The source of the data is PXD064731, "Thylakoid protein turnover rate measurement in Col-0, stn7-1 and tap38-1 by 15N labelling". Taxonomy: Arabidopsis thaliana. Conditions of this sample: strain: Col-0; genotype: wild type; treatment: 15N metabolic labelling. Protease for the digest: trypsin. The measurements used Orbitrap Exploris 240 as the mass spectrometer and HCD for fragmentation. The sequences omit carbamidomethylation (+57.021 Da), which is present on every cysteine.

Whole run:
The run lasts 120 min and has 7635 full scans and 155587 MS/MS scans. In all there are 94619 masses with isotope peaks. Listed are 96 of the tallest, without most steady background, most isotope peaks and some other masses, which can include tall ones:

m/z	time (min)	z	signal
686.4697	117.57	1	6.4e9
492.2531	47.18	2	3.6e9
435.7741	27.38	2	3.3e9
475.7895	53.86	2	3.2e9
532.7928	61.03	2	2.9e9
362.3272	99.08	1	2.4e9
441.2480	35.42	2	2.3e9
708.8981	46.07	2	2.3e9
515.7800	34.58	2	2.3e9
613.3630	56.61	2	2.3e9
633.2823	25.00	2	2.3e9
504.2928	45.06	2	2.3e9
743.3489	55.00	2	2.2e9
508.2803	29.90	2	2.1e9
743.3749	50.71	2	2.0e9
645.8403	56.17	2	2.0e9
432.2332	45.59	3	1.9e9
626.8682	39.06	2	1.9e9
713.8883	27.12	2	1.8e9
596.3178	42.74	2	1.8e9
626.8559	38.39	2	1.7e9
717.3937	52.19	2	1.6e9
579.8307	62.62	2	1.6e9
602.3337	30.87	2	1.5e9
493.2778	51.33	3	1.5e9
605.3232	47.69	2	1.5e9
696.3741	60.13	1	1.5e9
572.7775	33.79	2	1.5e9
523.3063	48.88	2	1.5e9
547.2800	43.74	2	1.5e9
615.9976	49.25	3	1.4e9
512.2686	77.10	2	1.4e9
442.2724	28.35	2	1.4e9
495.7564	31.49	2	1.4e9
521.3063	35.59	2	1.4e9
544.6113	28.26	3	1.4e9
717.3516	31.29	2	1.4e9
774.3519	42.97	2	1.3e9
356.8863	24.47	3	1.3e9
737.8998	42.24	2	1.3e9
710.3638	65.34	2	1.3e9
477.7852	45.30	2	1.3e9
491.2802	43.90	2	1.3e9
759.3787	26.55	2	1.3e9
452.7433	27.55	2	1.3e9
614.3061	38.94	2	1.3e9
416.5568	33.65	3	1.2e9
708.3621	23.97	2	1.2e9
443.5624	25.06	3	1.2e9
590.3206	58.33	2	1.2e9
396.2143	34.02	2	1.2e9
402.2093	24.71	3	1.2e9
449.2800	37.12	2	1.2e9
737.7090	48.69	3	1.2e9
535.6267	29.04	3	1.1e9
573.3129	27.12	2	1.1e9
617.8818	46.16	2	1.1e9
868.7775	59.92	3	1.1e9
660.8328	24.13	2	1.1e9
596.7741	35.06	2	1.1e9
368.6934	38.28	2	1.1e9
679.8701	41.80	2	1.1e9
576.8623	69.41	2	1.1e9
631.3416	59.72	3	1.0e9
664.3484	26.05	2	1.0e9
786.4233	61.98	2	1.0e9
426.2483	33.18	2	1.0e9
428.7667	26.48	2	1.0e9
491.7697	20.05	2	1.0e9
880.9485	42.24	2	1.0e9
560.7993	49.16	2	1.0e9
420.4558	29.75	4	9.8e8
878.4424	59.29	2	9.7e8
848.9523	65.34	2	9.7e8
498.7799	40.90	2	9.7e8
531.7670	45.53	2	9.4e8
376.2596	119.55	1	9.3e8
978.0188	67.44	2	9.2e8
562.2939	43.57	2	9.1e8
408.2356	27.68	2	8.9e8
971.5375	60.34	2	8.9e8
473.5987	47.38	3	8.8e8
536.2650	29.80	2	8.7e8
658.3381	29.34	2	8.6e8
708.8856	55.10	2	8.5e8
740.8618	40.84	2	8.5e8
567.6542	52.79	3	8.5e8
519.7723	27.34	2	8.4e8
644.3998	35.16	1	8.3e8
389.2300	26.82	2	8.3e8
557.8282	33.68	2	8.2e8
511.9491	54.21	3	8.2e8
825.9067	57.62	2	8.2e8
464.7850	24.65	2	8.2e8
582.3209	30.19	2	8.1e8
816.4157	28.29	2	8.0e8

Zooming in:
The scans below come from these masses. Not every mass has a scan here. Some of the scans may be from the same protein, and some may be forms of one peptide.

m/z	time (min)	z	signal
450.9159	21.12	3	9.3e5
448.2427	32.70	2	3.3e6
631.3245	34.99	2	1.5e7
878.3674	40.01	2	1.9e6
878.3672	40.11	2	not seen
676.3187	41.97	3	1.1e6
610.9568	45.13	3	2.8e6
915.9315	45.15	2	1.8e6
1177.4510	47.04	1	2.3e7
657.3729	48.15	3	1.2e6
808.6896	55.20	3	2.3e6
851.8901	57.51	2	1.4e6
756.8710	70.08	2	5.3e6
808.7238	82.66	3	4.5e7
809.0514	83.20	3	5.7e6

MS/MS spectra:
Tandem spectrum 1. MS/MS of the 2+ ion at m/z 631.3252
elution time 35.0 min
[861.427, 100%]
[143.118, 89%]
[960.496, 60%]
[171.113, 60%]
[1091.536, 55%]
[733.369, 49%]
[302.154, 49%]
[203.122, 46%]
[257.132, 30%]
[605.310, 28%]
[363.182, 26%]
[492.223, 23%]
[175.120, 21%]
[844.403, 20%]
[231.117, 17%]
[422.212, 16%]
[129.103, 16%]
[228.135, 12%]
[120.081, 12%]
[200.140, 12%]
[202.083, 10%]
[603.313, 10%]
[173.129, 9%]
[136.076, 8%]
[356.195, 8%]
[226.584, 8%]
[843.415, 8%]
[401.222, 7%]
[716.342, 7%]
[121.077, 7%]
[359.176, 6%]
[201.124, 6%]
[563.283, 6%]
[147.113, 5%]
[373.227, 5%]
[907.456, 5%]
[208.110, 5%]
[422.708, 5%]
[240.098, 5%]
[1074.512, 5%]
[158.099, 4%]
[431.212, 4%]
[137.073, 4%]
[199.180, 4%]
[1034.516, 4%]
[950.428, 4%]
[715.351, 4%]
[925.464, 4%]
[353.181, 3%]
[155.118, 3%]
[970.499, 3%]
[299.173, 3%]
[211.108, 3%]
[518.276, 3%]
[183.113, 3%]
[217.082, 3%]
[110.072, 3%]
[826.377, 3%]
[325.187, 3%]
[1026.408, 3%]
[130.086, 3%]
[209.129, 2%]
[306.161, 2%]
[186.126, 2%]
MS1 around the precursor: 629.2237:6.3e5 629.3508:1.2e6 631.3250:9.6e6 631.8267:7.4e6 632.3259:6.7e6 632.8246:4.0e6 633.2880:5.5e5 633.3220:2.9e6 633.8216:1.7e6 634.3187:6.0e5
Interpreted peaks: 175.120 y_1 +R, 306.161 y_2 +M, 363.182 y_3 +G, 492.223 y_4 +E, 605.310 y_5 +I, 733.369 y_6 +Q, 861.427 y_7 +Q, 960.496 y_8 +V, 1091.536 y_9 +M, 171.113 b_2 +AV, 302.154 b_3 +M, 401.222 b_4 +V, 715.351 y_6-H2O, 716.342 y_6-NH3, 843.415 y_7-H2O, 844.403 y_7-NH3, 422.212 y_7-H2O++, 422.708 y_7-NH3++, 1074.512 y_9-NH3, 143.118 a_2, 373.227 a_4, 200.140 int(VQ-CO), 203.122 int(VM-CO), 228.135 int(VQ), 231.117 int(VM), 356.195 int(VQQ), 359.176 int(MVQ)
Likeliest peptide: AVMVQQIEGMR
Confidence: confident
From: Photosynthetic NDH subunit of subcomplex B 4, chloroplastic (PNSB4, Q8RXS1)

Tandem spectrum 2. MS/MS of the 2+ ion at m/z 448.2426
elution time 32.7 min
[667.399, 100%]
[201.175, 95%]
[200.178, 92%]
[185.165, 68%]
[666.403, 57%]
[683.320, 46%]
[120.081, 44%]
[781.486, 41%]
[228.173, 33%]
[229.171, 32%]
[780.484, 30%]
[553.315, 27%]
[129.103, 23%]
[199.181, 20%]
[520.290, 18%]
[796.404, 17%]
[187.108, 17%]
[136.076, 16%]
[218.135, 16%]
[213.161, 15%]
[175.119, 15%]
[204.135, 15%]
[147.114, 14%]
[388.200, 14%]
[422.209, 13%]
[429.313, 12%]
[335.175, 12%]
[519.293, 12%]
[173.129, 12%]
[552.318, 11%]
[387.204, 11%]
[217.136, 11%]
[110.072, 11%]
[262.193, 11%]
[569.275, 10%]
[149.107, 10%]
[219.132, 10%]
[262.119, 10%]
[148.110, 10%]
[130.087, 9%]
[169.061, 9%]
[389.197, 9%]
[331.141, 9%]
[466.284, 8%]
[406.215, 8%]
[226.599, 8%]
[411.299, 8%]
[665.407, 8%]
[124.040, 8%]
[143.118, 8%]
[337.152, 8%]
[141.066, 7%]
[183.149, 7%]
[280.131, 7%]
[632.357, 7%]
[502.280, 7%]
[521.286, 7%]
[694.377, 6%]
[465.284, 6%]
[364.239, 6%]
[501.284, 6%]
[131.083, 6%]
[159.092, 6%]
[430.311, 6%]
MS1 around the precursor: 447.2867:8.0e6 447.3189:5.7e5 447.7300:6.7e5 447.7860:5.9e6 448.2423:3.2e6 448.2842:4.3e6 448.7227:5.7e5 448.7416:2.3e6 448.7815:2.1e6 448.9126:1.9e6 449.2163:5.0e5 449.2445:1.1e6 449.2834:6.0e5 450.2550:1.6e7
Interpreted peaks: 147.114 y_1 +K, 204.135 y_2 +G, 335.175 y_3 +M, 422.209 y_4 +S, 569.275 y_5 +F, 683.320 y_6 +N, 796.404 y_7 +L, 213.161 b_2 +VL, 129.103 y_1-H2O, 130.087 y_1-NH3, 187.108 y_2-NH3, 185.165 a_2, 120.081 immonium F
Likeliest peptide: VLNFSMGK
Confidence: confident
From: NAD(P)H-quinone oxidoreductase subunit M, chloroplastic (ndhM, Q2V2S7)

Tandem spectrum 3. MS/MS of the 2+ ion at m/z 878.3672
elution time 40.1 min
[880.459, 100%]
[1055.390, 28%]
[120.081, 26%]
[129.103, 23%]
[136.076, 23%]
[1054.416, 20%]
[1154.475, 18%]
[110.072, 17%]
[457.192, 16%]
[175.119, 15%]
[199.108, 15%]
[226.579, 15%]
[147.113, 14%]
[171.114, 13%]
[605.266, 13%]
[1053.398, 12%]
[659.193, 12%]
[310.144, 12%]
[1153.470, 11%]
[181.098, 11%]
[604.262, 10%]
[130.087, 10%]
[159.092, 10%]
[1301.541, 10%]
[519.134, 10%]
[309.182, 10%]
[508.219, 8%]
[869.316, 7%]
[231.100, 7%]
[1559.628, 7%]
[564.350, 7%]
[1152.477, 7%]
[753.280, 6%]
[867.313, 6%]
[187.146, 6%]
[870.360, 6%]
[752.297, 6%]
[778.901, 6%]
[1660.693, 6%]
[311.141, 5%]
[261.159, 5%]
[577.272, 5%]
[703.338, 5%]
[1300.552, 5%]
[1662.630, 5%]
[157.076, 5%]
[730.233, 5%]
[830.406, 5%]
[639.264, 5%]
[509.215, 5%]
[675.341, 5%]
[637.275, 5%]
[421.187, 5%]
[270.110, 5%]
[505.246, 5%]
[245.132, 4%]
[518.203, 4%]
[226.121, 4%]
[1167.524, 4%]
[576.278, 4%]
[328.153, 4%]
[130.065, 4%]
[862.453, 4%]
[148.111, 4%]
Interpreted peaks: 147.113 y_1 +K, 261.159 y_2 +N, 421.187 y_3 +C, 508.219 y_4 +S, 752.297 y_6 +DE, 867.313 y_7 +D, 1053.398 y_8 +W, 1152.477 y_9 +V, 199.108 b_2 +PT, 328.153 b_3 +E, 457.192 b_4 +E, 604.262 b_5 +F, 703.338 b_6 +V, 129.103 y_1-H2O, 130.087 y_1-NH3, 518.203 y_8-H2O++, 181.098 b_2-H2O, 310.144 b_3-H2O, 171.114 a_2, 675.341 a_6, 120.081 immonium F, 159.092 immonium W
Likeliest peptide: PTEEFVWDDESCNK
Confidence: confident
From: NAD(P)H-quinone oxidoreductase subunit M, chloroplastic (ndhM, Q2V2S7)

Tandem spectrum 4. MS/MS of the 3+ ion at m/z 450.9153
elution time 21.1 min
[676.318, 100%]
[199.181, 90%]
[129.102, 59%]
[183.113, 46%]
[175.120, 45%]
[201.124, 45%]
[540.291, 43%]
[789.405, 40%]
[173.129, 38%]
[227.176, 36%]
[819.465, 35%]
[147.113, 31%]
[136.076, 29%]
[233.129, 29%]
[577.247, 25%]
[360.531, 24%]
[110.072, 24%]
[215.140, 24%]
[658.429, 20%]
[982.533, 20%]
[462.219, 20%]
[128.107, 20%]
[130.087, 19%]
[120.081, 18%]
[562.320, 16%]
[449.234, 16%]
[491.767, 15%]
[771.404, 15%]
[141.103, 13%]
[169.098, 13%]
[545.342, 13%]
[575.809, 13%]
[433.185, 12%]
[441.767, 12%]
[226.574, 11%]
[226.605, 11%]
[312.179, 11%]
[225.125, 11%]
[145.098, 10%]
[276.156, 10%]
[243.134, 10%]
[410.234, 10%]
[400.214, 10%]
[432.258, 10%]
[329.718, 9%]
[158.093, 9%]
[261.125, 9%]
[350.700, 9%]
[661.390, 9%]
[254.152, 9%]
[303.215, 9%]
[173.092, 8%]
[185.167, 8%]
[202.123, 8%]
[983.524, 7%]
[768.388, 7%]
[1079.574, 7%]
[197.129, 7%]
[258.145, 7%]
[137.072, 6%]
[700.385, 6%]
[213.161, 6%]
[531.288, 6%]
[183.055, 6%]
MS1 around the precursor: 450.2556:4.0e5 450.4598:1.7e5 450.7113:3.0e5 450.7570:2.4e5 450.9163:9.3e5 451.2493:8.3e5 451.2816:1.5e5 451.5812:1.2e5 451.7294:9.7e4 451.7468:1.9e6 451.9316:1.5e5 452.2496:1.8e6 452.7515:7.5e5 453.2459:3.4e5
Interpreted peaks: 175.120 y_1 +R, 312.179 y_2 +H, 449.234 y_3 +H, 225.125 y_3++, 562.320 y_4 +L, 661.390 y_5 +V, 819.465 y_7 +GT, 410.234 y_7++, 982.533 y_8 +Y, 491.767 y_8++, 1079.574 y_9 +P, 540.291 y_9++, 360.531 y_9+++, 575.809 y_10++ +A, 201.124 b_2 +VT, 789.405 b_8, 158.093 y_1-NH3, 531.288 y_9-H2O++, 183.113 b_2-H2O, 254.152 b_3-H2O, 771.404 b_8-H2O, 173.129 a_2, 141.103 int(AP-CO), 145.098 int(TA-CO), 169.098 int(AP), 173.092 int(TA), 185.167 int(VL-CO), 213.161 int(VL), 233.129 int(PY-CO), 258.145 int(GTV), 261.125 int(PY), 110.072 immonium H, 136.076 immonium Y
Likeliest peptide: VTAPYGTVLHHR
Confidence: confident
From: Transmembrane emp24 domain-containing protein p24delta4 (CYB, Q9FVU0)

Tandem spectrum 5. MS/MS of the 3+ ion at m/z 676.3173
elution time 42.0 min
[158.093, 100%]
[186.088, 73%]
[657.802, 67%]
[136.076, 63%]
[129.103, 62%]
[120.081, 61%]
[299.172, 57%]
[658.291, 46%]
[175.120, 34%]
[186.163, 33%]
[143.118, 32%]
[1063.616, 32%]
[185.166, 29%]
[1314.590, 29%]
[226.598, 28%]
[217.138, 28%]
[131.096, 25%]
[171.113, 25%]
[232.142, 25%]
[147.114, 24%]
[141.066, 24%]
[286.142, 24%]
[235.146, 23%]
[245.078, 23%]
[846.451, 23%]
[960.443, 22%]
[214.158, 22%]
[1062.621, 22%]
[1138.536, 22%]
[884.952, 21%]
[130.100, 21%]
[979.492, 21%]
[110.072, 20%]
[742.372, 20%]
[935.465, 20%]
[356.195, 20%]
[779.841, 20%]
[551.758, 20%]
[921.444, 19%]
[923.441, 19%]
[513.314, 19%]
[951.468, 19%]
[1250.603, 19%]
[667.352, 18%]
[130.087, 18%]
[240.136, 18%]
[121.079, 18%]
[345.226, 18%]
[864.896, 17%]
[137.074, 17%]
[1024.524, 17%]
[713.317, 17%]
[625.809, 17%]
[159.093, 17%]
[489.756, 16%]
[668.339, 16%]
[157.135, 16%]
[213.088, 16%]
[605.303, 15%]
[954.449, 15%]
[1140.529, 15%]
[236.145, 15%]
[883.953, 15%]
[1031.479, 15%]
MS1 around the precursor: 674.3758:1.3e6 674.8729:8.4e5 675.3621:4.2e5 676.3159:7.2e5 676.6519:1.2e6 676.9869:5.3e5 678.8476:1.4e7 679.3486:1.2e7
Interpreted peaks: 175.120 y_1 +R, 232.142 y_2 +G, 345.226 y_3 +I, 605.303 y_5 +ME, 742.372 y_6 +H, 960.443 y_8 +AM(ox), 1031.479 y_9 +A, 551.758 y_10++ +A, 1314.590 y_12 +PD, 657.802 y_12++, 779.841 y_14++ +DE, 864.896 y_16++ +GI, 921.444 y_17++ +L, 186.088 b_2 +NA, 299.172 b_3 +L, 356.195 b_4 +G, 1138.536 b_12, 1250.603 y_12-CH4SO, 713.317 y_13-H2O++, 158.093 a_2, 286.142 int(GID), 110.072 immonium H
Likeliest peptide: NALGIDEPDAAAM(ox)HMEIGR
Confidence: confident
From: Protein TIC110, chloroplastic (TIC110, Q8LPR9)

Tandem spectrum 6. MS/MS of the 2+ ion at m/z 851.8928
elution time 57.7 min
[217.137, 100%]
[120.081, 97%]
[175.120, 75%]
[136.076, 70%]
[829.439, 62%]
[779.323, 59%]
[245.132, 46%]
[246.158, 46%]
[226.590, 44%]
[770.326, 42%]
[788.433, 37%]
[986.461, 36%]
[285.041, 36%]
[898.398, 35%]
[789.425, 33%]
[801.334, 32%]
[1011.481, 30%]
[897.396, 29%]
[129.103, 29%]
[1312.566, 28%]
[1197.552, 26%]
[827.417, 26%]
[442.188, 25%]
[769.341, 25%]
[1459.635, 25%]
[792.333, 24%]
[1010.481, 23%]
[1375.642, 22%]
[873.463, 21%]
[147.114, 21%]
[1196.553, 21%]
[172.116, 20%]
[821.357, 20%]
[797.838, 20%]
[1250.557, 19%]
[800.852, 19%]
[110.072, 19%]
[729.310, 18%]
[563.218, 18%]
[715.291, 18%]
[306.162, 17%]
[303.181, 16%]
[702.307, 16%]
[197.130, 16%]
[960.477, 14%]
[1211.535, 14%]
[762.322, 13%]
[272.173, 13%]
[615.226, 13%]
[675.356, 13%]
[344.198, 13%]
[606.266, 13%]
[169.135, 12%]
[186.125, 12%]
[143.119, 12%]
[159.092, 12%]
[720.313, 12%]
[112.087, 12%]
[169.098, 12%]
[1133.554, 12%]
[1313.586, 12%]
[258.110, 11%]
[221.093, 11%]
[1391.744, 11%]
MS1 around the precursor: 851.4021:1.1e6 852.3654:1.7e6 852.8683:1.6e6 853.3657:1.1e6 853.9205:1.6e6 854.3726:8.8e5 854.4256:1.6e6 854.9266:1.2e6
Interpreted peaks: 175.120 y_1 +R, 246.158 y_2 +A, 606.266 y_5 +NMD, 769.341 y_6 +Y, 897.396 y_7 +Q, 1010.481 y_8 +I, 1196.553 y_10 +GE, 245.132 b_2 +ML, 1211.535 b_10, 217.137 a_2, 112.087 immonium R-NH3, 120.081 immonium F, 136.076 immonium Y, 1197.552 y_10 isotope
Likeliest peptide: MLFDGEIQYNMDAR
Confidence: confident
From: NAD(P)H-quinone oxidoreductase subunit M, chloroplastic (ndhM, Q2V2S7)

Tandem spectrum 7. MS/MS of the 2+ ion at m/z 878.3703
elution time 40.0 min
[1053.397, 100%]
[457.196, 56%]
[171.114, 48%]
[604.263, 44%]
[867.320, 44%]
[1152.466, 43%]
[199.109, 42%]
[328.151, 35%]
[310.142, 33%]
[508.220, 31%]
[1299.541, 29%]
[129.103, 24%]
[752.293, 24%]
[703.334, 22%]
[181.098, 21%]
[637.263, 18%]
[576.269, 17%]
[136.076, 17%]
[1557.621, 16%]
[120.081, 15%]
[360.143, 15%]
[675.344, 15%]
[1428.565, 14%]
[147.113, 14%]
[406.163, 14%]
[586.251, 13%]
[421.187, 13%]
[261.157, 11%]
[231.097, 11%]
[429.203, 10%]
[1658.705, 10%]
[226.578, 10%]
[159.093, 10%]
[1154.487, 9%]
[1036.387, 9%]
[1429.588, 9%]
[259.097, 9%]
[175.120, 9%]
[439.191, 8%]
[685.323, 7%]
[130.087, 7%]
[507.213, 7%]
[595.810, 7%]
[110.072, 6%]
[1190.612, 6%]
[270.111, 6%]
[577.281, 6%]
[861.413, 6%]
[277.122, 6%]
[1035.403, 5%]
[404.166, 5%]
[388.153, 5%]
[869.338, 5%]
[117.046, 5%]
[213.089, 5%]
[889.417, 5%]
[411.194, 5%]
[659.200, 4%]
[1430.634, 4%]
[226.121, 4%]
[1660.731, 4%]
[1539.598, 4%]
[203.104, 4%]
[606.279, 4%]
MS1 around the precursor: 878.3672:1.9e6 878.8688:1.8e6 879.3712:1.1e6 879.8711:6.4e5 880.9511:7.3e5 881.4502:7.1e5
Same precursor as scan 3 and at about the same time. Shared peaks include that scan's y_1, y_2, y_3, y_4, y_6, y_7, y_8 and y_9.
Interpreted peaks: 147.113 y_1 +K, 261.157 y_2 +N, 421.187 y_3 +C, 508.220 y_4 +S, 637.263 y_5 +E, 752.293 y_6 +D, 867.320 y_7 +D, 1053.397 y_8 +W, 1152.466 y_9 +V, 1299.541 y_10 +F, 1557.621 y_12 +EE, 199.109 b_2 +PT, 328.151 b_3 +E, 457.196 b_4 +E, 604.263 b_5 +F, 703.334 b_6 +V, 889.417 b_7 +W, 129.103 y_1-H2O, 130.087 y_1-NH3, 1539.598 y_12-H2O, 181.098 b_2-H2O, 310.142 b_3-H2O, 586.251 b_5-H2O, 685.323 b_6-H2O, 171.114 a_2, 429.203 a_4, 576.269 a_5, 861.413 a_7, 203.104 int(TE-CO), 213.089 int(TE-H2O), 231.097 int(TE), 277.122 int(EF), 360.143 int(TEE), 388.153 int(EEF-H2O), 406.163 int(EEF), 507.213 int(TEEF), 120.081 immonium F, 159.093 immonium W
Likeliest peptide: PTEEFVWDDESCNK
Confidence: confident
From: NAD(P)H-quinone oxidoreductase subunit M, chloroplastic (ndhM, Q2V2S7)

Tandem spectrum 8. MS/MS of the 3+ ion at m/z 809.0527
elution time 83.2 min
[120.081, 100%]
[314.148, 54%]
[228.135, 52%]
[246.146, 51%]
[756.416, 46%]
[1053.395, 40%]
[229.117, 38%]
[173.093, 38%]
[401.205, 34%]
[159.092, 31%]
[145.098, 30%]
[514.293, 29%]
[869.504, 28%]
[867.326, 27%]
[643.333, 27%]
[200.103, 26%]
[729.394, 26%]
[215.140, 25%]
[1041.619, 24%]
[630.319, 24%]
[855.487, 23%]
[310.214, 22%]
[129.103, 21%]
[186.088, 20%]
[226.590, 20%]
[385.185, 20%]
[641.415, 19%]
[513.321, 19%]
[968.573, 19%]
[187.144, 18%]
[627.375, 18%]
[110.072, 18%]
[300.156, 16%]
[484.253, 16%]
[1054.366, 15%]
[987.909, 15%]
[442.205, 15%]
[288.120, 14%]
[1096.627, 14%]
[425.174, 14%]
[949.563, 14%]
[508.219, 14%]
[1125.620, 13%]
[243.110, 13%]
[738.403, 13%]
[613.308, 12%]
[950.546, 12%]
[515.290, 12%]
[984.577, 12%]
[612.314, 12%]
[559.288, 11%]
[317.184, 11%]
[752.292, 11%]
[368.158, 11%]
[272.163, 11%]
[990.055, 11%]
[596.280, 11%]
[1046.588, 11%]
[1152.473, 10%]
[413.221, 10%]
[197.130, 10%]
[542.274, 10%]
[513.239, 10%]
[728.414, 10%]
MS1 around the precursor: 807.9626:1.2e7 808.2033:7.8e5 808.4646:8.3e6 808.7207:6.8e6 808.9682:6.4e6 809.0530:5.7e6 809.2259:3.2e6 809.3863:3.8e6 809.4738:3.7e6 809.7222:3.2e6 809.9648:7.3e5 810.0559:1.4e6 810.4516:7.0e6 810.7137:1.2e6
Interpreted peaks: 508.219 y_4, 752.292 y_6 +DE, 867.326 y_7 +D, 1053.395 y_8 +W, 1152.473 y_9 +V, 215.140 b_2 +LT, 1125.620 b_10, 129.103 y_1-H2O, 197.130 b_2-H2O, 310.214 b_3-H2O, 187.144 a_2, 120.081 immonium F, 159.092 immonium W
Likeliest peptide: LTLILDPTEEFVWDDESCNK via the M+1 peak
Confidence: fairly confident
From: NAD(P)H-quinone oxidoreductase subunit M, chloroplastic (ndhM, Q2V2S7)

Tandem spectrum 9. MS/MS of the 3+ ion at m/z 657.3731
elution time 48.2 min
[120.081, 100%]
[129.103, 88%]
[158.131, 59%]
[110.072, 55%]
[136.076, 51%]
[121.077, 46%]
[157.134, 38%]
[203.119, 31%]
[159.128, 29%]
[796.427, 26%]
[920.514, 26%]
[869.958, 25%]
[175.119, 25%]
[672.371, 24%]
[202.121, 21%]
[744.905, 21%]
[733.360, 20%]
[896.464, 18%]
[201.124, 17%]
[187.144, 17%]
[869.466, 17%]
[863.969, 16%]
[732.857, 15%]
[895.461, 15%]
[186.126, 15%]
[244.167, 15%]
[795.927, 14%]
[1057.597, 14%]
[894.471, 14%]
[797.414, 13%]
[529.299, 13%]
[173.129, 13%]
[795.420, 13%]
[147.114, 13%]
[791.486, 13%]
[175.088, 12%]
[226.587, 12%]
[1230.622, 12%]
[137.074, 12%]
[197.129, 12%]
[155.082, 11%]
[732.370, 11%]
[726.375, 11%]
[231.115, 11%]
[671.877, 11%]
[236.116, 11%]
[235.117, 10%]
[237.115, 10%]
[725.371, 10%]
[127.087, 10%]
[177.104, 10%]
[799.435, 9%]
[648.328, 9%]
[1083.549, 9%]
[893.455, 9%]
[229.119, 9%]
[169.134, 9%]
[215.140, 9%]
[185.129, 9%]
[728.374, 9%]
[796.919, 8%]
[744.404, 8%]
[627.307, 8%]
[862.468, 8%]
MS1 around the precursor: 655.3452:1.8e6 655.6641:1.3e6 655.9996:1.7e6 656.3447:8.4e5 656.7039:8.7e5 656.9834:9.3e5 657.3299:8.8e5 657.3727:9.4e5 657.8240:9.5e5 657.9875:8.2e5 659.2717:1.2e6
Interpreted peaks: 175.119 y_1 +R, 791.486 y_6, 920.514 y_7 +E, 1057.597 y_8 +H, 529.299 y_8++, 799.435 y_14++, 863.969 y_15++ +E, 110.072 immonium H, 136.076 immonium Y
Likeliest peptide: KLEGAVEAIHENLIYLR via the M+2 peak
Confidence: tentative
Also possible: KLEGAVEAIHENILYLR via the M+2 peak - tentative
Mass alone cannot separate the I and L versions.
From: Transmembrane emp24 domain-containing protein p24delta4 (CYB, Q9FVU0) (or a close relative), if the peptide is right

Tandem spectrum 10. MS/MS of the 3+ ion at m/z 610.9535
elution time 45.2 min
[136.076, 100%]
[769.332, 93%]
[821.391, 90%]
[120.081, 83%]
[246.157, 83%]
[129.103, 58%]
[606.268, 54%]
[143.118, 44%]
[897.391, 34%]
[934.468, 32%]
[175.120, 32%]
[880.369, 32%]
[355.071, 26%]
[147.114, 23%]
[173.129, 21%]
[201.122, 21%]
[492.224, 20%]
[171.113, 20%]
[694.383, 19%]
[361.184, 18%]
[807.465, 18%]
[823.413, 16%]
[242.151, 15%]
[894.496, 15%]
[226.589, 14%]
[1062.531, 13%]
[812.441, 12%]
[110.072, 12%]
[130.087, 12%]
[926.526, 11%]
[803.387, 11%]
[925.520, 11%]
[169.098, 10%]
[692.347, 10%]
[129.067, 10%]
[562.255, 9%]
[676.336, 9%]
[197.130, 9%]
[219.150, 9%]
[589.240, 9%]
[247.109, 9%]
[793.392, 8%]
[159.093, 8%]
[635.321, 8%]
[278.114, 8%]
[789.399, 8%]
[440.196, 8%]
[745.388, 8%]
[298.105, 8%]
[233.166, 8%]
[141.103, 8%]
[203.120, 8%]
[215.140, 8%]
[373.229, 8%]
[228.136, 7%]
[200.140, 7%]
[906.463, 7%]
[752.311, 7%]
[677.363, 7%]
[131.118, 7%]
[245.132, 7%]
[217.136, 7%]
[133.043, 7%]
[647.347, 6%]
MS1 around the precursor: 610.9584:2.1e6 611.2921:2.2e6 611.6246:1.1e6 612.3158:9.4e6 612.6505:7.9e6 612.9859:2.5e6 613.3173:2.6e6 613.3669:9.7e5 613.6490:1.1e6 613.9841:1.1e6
Against scan 6, this peptide measures about 128.07 Da heavier. Recurring here: that scan's y_1, y_2, y_5, y_6 and y_7.
Interpreted peaks: 175.120 y_1 +R, 246.157 y_2 +A, 361.184 y_3 +D, 492.224 y_4 +M, 606.268 y_5 +N, 769.332 y_6 +Y, 897.391 y_7 +Q, 373.229 b_3 +KML, 635.321 b_5 +FD, 692.347 b_6 +G, 821.391 b_7 +E, 934.468 b_8 +I, 1062.531 b_9 +Q, 589.240 y_5-NH3, 752.311 y_6-NH3, 880.369 y_7-NH3, 440.196 y_7-H2O++, 793.392 a_7, 217.136 int(ML-CO), 242.151 int(IQ), 245.132 int(ML), 278.114 int(YN), 120.081 immonium F, 136.076 immonium Y
Likeliest peptide: KMLFDGEIQYNMDAR
Confidence: confident
From: NAD(P)H-quinone oxidoreductase subunit M, chloroplastic (ndhM, Q2V2S7)

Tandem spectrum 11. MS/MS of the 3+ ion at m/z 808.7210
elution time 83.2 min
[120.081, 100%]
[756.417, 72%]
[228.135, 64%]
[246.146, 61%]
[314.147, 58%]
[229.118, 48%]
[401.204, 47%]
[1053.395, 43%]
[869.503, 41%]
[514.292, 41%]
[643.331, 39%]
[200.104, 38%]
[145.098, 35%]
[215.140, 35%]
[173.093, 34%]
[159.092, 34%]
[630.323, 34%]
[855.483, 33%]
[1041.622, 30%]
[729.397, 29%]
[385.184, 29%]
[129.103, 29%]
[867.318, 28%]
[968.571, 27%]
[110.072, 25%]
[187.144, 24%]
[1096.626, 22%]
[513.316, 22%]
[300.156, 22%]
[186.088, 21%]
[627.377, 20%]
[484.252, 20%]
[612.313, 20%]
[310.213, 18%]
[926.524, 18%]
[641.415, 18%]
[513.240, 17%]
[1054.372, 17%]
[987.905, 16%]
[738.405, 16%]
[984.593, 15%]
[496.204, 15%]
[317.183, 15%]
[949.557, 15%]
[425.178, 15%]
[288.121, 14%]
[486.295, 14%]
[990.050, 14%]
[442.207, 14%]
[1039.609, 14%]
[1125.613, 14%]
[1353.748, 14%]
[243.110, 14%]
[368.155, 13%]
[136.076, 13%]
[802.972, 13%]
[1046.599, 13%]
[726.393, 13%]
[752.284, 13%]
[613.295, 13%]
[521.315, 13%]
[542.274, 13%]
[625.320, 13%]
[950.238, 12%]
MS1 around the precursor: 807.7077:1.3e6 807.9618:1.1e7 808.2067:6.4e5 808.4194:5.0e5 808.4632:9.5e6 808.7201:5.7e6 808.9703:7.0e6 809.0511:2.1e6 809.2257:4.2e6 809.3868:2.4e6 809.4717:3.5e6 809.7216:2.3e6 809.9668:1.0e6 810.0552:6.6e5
Compared with scan 7, the neutral mass is about 668.42 Da heavier. The peaks in common include scan 7's y_6, y_7 and y_8. Moved by the same mass: scan 7's b_4 to 1125.613 (b_10 here).
Interpreted peaks: 752.284 y_6, 867.318 y_7 +D, 1053.395 y_8 +W, 215.140 b_2 +LT, 1125.613 b_10, 129.103 y_1-H2O, 310.213 b_3-H2O, 1353.748 b_12-H2O, 187.144 a_2, 120.081 immonium F, 159.092 immonium W
Likeliest peptide: LTLILDPTEEFVWDDESCNK
Confidence: fairly confident
From: NAD(P)H-quinone oxidoreductase subunit M, chloroplastic (ndhM, Q2V2S7)

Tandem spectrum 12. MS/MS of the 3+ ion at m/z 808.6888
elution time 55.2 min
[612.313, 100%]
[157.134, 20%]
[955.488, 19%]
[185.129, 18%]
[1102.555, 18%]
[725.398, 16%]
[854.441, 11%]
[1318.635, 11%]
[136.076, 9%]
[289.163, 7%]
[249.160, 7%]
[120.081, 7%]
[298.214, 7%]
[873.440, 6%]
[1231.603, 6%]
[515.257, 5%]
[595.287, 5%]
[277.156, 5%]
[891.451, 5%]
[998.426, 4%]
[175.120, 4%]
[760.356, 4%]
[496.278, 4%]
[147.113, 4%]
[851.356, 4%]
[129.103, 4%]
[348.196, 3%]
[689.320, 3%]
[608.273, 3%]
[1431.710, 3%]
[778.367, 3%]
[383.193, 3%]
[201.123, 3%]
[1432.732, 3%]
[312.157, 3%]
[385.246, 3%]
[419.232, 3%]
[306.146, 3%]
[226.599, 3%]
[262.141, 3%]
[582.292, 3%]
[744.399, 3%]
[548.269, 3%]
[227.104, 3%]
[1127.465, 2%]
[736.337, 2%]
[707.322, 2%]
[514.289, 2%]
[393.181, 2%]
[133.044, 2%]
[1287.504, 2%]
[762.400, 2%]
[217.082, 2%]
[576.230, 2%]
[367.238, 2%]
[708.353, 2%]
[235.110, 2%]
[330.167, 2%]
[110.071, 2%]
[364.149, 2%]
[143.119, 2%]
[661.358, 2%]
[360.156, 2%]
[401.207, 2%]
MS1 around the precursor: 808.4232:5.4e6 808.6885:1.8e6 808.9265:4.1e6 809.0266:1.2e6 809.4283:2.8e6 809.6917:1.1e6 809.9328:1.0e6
Interpreted peaks: 147.113 y_1 +K, 262.141 y_2 +D, 393.181 y_3 +M, 608.273 y_5 +SQ, 736.337 y_6 +Q, 851.356 y_7 +D, 998.426 y_8 +F, 1127.465 y_9 +E, 1287.504 y_10 +C, 277.156 b_2 +IY, 348.196 b_3 +A, 419.232 b_4 +A, 582.292 b_5 +Y, 129.103 y_1-H2O, 360.156 y_6-NH3++, 249.160 a_2, 120.081 immonium F, 133.044 immonium C(cam), 136.076 immonium Y
Likeliest peptide: IYAAYIDPETCEFDQSQMDK
Confidence: confident
From: NAD(P)H-quinone oxidoreductase subunit M, chloroplastic (ndhM, Q2V2S7)
Apparently also in the isolation window: AILSEFTEIPPENR (2+, m/z 808.42): 175.120 y_1, 185.129 b_2, 289.163 y_2, 298.214 b_3, 385.246 b_4, 514.289 b_5, 515.257 y_4, 612.313 y_5, 661.358 b_6, 725.398 y_6, 854.441 y_7, 891.451 b_8, 955.488 y_8, 1102.555 y_9, 1231.603 y_10, 1318.635 y_11, 1431.710 y_12

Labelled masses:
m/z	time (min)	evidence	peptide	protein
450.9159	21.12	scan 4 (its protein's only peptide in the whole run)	VTAPYGTVLHHR	CYB (rests on one peptide)
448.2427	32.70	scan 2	VLNFSMGK	ndhM
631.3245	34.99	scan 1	AVMVQQIEGMR	PNSB4
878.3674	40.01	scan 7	PTEEFVWDDESCNK	ndhM
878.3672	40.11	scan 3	PTEEFVWDDESCNK	ndhM
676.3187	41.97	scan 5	NALGIDEPDAAAM(ox)HMEIGR	TIC110
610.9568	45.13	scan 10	KMLFDGEIQYNMDAR	ndhM
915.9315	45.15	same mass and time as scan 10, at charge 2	KMLFDGEIQYNMDAR	ndhM
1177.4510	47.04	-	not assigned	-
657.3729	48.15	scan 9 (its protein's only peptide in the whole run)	KLEGAVEAIHENLIYLR via the M+2 peak (only a guess)	CYB (or a close relative), if the peptide is right (rests on one peptide)
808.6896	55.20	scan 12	IYAAYIDPETCEFDQSQMDK	ndhM
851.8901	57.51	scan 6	MLFDGEIQYNMDAR	ndhM
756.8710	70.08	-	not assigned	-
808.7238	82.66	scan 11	LTLILDPTEEFVWDDESCNK	ndhM
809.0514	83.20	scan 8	LTLILDPTEEFVWDDESCNK via the M+1 peak	ndhM

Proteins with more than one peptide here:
- Scans 2, 3, 6, 7, 8, 10, 11 and 12: 6 peptides of NAD(P)H-quinone oxidoreductase subunit M, chloroplastic (ndhM, Q2V2S7). These scans cover residues 99-138 and 173-195 of its 217 residues.